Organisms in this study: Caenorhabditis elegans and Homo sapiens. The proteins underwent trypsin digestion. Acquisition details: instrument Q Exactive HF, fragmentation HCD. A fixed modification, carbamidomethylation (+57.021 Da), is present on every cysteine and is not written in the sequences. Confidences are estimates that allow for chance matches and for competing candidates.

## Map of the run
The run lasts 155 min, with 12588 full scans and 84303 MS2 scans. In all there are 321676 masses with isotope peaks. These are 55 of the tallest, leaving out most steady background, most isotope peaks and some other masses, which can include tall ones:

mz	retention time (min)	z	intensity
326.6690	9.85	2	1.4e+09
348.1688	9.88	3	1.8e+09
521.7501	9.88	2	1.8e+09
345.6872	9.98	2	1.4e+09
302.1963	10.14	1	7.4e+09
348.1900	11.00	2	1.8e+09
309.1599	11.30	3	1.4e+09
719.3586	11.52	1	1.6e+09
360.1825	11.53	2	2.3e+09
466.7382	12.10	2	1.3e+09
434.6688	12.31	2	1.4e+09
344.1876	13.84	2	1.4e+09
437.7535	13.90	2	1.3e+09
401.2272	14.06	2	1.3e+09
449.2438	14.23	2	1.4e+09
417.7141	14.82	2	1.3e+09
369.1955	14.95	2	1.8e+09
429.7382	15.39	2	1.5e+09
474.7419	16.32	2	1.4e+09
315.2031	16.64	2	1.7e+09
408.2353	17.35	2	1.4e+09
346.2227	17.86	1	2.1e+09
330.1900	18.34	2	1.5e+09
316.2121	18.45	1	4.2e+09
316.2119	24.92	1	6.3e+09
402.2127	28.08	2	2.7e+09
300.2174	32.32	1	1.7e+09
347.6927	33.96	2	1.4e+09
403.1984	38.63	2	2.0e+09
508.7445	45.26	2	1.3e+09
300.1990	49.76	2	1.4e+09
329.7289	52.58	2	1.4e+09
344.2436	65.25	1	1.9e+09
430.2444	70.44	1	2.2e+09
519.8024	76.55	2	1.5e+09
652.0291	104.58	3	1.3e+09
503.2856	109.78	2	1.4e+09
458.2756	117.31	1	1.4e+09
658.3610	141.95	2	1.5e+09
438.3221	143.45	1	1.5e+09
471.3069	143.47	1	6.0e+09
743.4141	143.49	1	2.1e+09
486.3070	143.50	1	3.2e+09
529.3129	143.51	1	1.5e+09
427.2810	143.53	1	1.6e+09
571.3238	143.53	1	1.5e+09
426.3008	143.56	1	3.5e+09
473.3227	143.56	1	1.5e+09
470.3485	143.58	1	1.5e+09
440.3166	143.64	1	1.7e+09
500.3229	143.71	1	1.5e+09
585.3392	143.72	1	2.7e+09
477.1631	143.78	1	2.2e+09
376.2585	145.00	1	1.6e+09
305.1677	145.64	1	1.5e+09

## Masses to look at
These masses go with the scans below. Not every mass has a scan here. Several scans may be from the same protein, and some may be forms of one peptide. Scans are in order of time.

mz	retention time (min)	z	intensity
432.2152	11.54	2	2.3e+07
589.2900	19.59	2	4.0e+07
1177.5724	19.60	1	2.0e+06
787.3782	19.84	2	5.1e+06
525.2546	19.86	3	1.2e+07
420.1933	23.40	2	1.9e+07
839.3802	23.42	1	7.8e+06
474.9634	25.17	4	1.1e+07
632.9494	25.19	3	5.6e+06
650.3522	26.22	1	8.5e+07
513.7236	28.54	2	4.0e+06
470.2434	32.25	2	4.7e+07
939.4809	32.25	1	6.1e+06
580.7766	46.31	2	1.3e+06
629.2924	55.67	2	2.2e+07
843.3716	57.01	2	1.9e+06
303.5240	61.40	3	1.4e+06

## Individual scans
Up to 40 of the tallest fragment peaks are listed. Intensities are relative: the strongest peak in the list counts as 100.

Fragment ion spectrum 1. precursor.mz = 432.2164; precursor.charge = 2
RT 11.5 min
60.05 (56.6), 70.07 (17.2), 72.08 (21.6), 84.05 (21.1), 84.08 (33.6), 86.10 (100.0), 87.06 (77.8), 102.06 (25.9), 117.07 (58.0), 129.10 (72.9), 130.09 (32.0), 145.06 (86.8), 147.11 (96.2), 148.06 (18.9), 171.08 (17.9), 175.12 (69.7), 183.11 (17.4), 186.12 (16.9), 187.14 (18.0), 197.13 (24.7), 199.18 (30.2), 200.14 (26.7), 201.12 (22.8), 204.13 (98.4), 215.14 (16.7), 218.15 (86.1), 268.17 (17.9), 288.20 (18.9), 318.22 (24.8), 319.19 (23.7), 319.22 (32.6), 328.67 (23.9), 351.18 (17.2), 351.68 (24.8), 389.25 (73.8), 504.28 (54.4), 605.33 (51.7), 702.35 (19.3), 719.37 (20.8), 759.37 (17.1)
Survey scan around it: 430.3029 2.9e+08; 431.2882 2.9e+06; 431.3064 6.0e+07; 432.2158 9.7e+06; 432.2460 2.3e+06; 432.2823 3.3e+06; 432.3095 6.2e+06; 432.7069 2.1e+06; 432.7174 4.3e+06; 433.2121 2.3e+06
Best match: SGNTDTLR
P(correct): 0.95
Protein: Plant Late Embryo Abundant (LEA) related (lea-1, H2FLL1)
Ion assignments: y1 at 175.12; y2 at 288.20; y3 at 389.25; y4 at 504.28; y5 at 605.33; y6 at 719.37; b2 at 145.06; y6-NH3 at 702.35; y6-H2O++ at 351.18; y6-NH3++ at 351.68; y7-NH3 at 759.37; a1 at 60.05; a2 at 117.07; int. TL-CO at 187.14; int. TL-H2O at 197.13; int. TL at 215.14; immonium L/I at 86.10; immonium N at 87.06

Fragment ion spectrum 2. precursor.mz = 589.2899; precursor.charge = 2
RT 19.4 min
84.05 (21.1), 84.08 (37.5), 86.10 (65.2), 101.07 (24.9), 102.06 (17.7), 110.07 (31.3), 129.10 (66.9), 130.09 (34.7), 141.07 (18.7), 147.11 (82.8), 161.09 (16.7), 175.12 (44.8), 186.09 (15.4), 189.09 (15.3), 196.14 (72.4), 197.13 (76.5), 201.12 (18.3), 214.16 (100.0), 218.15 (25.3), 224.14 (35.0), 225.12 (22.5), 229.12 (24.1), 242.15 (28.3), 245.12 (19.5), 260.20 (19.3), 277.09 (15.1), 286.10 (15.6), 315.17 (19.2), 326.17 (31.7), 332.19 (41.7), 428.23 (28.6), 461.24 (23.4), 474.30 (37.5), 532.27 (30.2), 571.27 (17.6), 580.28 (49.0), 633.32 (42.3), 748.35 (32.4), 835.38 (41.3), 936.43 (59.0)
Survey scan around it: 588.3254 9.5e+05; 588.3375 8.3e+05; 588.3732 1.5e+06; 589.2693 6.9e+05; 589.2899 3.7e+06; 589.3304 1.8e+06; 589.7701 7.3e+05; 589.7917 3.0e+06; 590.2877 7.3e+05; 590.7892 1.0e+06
Best match: QLTSDTAENAK
P(correct): 0.99
Protein: Plant Late Embryo Abundant (LEA) related (lea-1, H2FLL1)
Ion assignments: y1 at 147.11; y2 at 218.15; y3 at 332.19; y4 at 461.24; y5 at 532.27; y6 at 633.32; y7 at 748.35; y8 at 835.38; y9 at 936.43; b2 at 242.15; y1-H2O at 129.10; y1-NH3 at 130.09; y2-NH3 at 201.12; y3-NH3 at 315.17; b2-H2O at 224.14; b2-NH3 at 225.12; b3-NH3 at 326.17; a1 at 101.07; a2 at 214.16; p-H2O++ at 580.28; int. TS-CO at 161.09; int. NA at 186.09; int. TS at 189.09; immonium E-H2O at 84.05; immonium K-NH3 at 84.08; immonium L/I at 86.10; immonium E at 102.06

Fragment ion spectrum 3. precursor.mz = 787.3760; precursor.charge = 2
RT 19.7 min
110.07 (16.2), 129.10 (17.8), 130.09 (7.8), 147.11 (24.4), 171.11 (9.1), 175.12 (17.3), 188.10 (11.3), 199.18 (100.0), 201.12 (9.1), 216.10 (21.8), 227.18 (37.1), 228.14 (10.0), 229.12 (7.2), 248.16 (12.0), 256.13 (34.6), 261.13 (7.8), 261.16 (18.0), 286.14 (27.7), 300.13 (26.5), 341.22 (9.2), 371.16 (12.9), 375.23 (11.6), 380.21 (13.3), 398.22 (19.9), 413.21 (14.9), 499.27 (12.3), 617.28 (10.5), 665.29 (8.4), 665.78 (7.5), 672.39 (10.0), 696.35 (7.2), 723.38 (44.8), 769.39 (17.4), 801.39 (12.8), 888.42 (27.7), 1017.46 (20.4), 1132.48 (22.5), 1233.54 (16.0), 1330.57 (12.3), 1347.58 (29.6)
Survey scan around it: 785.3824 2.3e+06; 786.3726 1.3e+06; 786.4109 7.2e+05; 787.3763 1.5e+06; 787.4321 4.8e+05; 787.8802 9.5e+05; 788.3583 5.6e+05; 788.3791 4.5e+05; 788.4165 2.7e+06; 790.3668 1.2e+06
Best match: LINTDESSNTTHNK
P(correct): 0.99
Protein: Plant Late Embryo Abundant (LEA) related (lea-1, H2FLL1)
Ion assignments: y1 at 147.11; y2 at 261.16; y3 at 398.22; y4 at 499.27; y7 at 801.39; y8 at 888.42; y9 at 1017.46; y10 at 1132.48; y11 at 1233.54; y11++ at 617.28; y12 at 1347.58; b2 at 227.18; b3 at 341.22; y1-H2O at 129.10; y1-NH3 at 130.09; y3-H2O at 380.21; y6-H2O at 696.35; y12-NH3 at 1330.57; y12-H2O++ at 665.29; y12-NH3++ at 665.78; a2 at 199.18; int. NT-CO at 188.10; int. NT at 216.10; int. IN at 228.14; immonium H at 110.07

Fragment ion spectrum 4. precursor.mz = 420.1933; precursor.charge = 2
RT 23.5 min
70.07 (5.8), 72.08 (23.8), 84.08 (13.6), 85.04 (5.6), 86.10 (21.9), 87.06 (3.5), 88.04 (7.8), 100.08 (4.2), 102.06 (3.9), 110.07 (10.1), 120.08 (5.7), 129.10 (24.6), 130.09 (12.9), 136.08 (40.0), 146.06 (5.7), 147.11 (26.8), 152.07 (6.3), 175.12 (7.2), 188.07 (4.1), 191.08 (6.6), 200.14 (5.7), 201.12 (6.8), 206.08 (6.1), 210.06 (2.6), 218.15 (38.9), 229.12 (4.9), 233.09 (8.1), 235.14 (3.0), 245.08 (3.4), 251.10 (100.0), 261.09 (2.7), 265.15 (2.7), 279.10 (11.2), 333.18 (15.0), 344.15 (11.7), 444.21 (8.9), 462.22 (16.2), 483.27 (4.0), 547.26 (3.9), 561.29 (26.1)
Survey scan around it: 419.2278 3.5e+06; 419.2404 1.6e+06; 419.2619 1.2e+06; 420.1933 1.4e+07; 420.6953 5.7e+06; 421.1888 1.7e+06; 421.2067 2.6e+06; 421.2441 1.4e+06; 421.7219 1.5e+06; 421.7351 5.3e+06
Best match: DYVEDAK
P(correct): 0.95
Protein: Plant Late Embryo Abundant (LEA) related (lea-1, H2FLL1)
Ion assignments: y1 at 147.11; y2 at 218.15; y3 at 333.18; y4 at 462.22; y5 at 561.29; b2 at 279.10; y1-H2O at 129.10; y1-NH3 at 130.09; y2-H2O at 200.14; y2-NH3 at 201.12; y4-H2O at 444.21; b2-H2O at 261.09; a1 at 88.04; a2 at 251.10; int. VE at 229.12; int. ED at 245.08; int. VED at 344.15; immonium V at 72.08; immonium K-NH3 at 84.08; immonium E at 102.06; immonium Y at 136.08

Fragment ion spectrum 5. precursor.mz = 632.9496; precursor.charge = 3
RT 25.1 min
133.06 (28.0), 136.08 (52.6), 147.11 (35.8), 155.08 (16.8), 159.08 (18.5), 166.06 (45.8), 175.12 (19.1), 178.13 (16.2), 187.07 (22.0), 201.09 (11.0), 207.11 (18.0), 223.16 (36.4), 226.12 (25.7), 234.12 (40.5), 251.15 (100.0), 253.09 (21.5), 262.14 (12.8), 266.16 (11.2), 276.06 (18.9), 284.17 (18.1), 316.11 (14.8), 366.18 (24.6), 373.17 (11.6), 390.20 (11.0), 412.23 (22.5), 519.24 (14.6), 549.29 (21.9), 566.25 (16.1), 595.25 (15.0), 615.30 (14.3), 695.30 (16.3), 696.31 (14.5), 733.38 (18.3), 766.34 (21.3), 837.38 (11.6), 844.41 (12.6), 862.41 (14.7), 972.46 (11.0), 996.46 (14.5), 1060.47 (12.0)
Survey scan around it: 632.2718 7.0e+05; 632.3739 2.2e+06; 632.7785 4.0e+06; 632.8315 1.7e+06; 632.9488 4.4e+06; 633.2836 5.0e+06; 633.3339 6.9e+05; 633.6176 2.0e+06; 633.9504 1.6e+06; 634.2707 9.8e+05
Best match: LHDAEEAASNYM[+15.9949]HGAHK
P(correct): 0.99
Protein: Plant Late Embryo Abundant (LEA) related (lea-1, H2FLL1)
Ion assignments: y1 at 147.11; y2 at 284.17; y4 at 412.23; y5 at 549.29; y9 at 1060.47; y16+++ at 595.25; b2 at 251.15; b3 at 366.18; b5 at 566.25; b6 at 695.30; b7 at 766.34; b8 at 837.38; y9-CH4SO at 996.46; a2 at 223.16; int. AS at 159.08; int. DA at 187.07; int. AE at 201.09; int. HD at 253.09; int. DAE at 316.11; immonium Y at 136.08

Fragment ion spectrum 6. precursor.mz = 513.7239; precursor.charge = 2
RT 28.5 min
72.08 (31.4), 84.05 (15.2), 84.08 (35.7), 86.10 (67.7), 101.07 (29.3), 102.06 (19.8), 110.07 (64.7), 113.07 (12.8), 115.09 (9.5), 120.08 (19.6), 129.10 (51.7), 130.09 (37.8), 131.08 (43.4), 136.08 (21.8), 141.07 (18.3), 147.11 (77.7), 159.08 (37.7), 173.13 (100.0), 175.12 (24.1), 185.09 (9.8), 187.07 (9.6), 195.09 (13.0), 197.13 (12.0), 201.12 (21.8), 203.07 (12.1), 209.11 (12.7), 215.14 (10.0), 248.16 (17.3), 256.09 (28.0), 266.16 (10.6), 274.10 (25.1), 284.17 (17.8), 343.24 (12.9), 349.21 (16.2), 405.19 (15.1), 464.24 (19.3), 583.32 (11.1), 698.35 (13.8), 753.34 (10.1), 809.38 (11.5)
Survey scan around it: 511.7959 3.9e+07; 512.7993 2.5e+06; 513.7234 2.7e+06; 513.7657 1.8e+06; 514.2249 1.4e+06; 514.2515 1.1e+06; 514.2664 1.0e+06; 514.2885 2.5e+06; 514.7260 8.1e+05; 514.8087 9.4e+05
Best match: ASDAW[+31.9898]DTTK
P(correct): 0.90
Protein: Plant Late Embryo Abundant (LEA) related (lea-1, H2FLL1)
Ion assignments: y1 at 147.11; y2 at 248.16; y3 at 349.21; y4 at 464.24; y6 at 753.34; b2 at 159.08; b3 at 274.10; y1-H2O at 129.10; y1-NH3 at 130.09; b2-H2O at 141.07; b3-H2O at 256.09; a2 at 131.08; immonium K-NH3 at 84.08

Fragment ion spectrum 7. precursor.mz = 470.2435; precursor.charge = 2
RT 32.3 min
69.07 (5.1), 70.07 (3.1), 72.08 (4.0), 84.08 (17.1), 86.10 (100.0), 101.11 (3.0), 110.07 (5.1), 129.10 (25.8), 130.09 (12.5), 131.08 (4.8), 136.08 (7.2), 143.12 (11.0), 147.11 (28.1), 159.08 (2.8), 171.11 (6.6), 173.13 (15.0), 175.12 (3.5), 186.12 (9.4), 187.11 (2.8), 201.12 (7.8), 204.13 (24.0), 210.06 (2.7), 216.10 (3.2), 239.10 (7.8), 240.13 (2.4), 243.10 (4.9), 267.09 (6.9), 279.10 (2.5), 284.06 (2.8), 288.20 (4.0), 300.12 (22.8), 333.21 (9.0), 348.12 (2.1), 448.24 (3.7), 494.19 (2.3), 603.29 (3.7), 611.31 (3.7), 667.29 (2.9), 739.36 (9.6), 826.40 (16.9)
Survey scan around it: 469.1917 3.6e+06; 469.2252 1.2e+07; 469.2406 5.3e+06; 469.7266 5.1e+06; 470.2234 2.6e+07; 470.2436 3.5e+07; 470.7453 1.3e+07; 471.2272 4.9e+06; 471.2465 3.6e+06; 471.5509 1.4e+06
Best match: ISGAYDSVK
P(correct): 0.99
Protein: Plant Late Embryo Abundant (LEA) related (lea-1, H2FLL1)
Ion assignments: y1 at 147.11; y3 at 333.21; y4 at 448.24; y5 at 611.31; y7 at 739.36; y8 at 826.40; b2 at 201.12; y1-H2O at 129.10; y1-NH3 at 130.09; b3-H2O at 240.13; a2 at 173.13; int. SV at 187.11; int. SGA at 216.10; int. YD at 279.10; immonium V at 72.08; immonium K-NH3 at 84.08; immonium L/I at 86.10; immonium K at 101.11; immonium Y at 136.08

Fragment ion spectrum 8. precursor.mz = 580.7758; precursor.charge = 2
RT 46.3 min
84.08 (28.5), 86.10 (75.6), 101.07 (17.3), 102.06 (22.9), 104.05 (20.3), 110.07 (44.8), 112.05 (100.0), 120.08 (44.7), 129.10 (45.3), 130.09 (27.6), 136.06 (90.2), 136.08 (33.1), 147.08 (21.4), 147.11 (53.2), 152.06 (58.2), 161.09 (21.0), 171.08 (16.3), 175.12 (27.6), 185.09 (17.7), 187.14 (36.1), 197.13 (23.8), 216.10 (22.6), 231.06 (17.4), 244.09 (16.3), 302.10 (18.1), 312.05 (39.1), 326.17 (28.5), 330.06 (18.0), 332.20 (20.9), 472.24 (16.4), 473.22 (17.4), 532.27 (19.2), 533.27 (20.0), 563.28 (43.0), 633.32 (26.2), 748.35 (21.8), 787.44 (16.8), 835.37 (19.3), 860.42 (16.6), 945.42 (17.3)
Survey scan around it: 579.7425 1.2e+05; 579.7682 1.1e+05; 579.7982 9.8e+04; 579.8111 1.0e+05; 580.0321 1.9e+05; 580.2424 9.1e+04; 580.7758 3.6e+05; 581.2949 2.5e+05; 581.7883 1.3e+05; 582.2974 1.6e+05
Relative to scan 2, this peptide measures about 17.03 Da lighter. The peaks in common include that scan's y1, y3, y5, y6, y7 and y8.
Best match: [-17.0265]-QLTSDTAENAK
P(correct): 0.99
Protein: Plant Late Embryo Abundant (LEA) related (lea-1, H2FLL1)
Ion assignments: y1 at 147.11; y3 at 332.20; y5 at 532.27; y6 at 633.32; y7 at 748.35; y8 at 835.37; b3 at 326.17; y1-H2O at 129.10; y1-NH3 at 130.09; a2 at 197.13; immonium K-NH3 at 84.08; immonium L/I at 86.10; immonium Q at 101.07; immonium E at 102.06

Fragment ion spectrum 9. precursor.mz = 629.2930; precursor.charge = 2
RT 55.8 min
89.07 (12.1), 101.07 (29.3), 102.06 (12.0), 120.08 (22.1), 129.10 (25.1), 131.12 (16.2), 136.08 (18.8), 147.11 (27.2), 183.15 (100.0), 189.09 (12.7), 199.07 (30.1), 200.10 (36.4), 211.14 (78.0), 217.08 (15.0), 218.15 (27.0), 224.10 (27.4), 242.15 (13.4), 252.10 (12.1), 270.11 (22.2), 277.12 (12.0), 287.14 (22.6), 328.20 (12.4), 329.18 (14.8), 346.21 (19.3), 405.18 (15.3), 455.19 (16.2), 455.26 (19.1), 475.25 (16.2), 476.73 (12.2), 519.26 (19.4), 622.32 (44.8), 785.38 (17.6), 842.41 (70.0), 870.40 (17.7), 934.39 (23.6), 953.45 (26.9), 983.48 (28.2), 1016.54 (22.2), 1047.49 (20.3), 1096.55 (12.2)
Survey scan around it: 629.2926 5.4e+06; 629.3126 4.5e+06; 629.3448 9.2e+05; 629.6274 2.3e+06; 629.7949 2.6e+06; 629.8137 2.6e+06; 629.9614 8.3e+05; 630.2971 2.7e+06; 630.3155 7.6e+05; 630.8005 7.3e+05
Best match: ESAQGYFEQAK
P(correct): 0.99
Protein: Plant Late Embryo Abundant (LEA) related (lea-1, H2FLL1)
Ion assignments: y1 at 147.11; y2 at 218.15; y3 at 346.21; y4 at 475.25; y5 at 622.32; y6 at 785.38; y7 at 842.41; b2 at 217.08; y1-H2O at 129.10; y3-H2O at 328.20; y3-NH3 at 329.18; y8-NH3 at 953.45; y8-H2O++ at 476.73; b2-H2O at 199.07; b3-H2O at 270.11; b5-H2O at 455.19; a1 at 102.06; a2 at 189.09; int. AQ at 200.10; int. FE at 277.12; int. SAQ at 287.14; int. FEQ at 405.18; immonium Q at 101.07; immonium F at 120.08; immonium Y at 136.08

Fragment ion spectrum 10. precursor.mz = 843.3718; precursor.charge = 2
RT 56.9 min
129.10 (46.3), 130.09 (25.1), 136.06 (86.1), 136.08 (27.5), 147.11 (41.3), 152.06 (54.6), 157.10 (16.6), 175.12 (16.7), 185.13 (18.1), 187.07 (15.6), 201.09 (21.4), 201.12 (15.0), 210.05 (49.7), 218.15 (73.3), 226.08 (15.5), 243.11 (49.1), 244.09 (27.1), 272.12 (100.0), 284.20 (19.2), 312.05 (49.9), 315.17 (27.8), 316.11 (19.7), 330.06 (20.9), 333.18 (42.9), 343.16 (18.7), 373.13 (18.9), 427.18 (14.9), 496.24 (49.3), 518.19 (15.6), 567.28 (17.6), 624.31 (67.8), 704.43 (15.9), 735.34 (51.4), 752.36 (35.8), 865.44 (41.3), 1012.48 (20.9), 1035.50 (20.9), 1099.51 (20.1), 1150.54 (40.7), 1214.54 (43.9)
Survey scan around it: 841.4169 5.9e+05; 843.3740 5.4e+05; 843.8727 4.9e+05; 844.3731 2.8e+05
Best match: VGDAEDSM[+15.9949]IQGAYDAK
P(correct): 0.99
Protein: Plant Late Embryo Abundant (LEA) related (lea-1, H2FLL1)
Ion assignments: y1 at 147.11; y2 at 218.15; y3 at 333.18; y4 at 496.24; y5 at 567.28; y6 at 624.31; y7 at 752.36; y8 at 865.44; y9 at 1012.48; y10 at 1099.51; y11 at 1214.54; b2 at 157.10; b3 at 272.12; b4 at 343.16; y1-NH3 at 130.09; y2-NH3 at 201.12; y3-H2O at 315.17; y7-NH3 at 735.34; y11-CH4SO at 1150.54; a2 at 129.10; int. DA at 187.07; int. AE at 201.09; int. GDA at 244.09; int. DAE at 316.11; int. GDAE at 373.13; immonium Y at 136.08

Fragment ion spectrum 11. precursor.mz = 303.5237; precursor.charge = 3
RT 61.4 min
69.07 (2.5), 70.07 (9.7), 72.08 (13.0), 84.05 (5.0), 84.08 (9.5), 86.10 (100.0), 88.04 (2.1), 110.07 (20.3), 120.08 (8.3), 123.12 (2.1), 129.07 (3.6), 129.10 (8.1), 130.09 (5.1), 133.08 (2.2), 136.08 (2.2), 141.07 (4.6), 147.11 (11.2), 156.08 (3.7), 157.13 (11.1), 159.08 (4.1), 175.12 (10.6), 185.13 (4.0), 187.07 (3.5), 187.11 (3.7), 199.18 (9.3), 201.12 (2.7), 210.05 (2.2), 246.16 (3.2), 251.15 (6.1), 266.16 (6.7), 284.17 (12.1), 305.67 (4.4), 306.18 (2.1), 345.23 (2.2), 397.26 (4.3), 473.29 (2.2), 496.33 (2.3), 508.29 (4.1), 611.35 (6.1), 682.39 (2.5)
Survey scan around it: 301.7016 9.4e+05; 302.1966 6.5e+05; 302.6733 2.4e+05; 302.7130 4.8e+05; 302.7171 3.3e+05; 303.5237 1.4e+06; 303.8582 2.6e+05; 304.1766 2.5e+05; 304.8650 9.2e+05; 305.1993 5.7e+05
Best match: LLADVIHK
P(correct): 0.99
Protein: Transcriptional regulator ATRX homolog (xnp-1, Q9U7E0)
Ion assignments: y1 at 147.11; y2 at 284.17; y3 at 397.26; y4 at 496.33; y5 at 611.35; y5++ at 306.18; y6 at 682.39; y1-H2O at 129.10; y1-NH3 at 130.09; y2-H2O at 266.16; a2 at 199.18; int. LA-CO at 157.13; int. AD-CO at 159.08; int. LA at 185.13; int. AD at 187.07; int. IH at 251.15; immonium V at 72.08; immonium K-NH3 at 84.08; immonium L/I at 86.10; immonium D at 88.04; immonium H at 110.07

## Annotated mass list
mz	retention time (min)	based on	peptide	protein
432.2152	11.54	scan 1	SGNTDTLR	lea-1
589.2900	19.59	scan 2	QLTSDTAENAK	lea-1
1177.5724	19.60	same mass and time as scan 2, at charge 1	QLTSDTAENAK	lea-1
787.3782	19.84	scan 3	LINTDESSNTTHNK	lea-1
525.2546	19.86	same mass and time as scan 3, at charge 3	LINTDESSNTTHNK	lea-1
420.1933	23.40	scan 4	DYVEDAK	lea-1
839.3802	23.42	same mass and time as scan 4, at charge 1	DYVEDAK	lea-1
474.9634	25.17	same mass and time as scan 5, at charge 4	LHDAEEAASNYM[+15.9949]HGAHK	lea-1
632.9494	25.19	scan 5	LHDAEEAASNYM[+15.9949]HGAHK	lea-1
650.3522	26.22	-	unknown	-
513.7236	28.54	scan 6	ASDAW[+31.9898]DTTK	lea-1
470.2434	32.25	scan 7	ISGAYDSVK	lea-1
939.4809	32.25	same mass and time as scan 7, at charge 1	ISGAYDSVK	lea-1
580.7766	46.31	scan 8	[-17.0265]-QLTSDTAENAK	lea-1
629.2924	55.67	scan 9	ESAQGYFEQAK	lea-1
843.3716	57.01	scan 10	VGDAEDSM[+15.9949]IQGAYDAK	lea-1
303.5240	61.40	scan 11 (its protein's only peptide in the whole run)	LLADVIHK	xnp-1 (rests on one peptide)

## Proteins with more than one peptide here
- Scans 1, 2, 3, 4, 5, 6, 7, 8, 9 and 10: 9 peptides of Plant Late Embryo Abundant (LEA) related (lea-1, H2FLL1). These scans cover residues 75-88, 157-172, 258-268, 351-359, 453-461, 950-956, 1055-1065, 1239-1255 and 1374-1381 of its 1397 residues.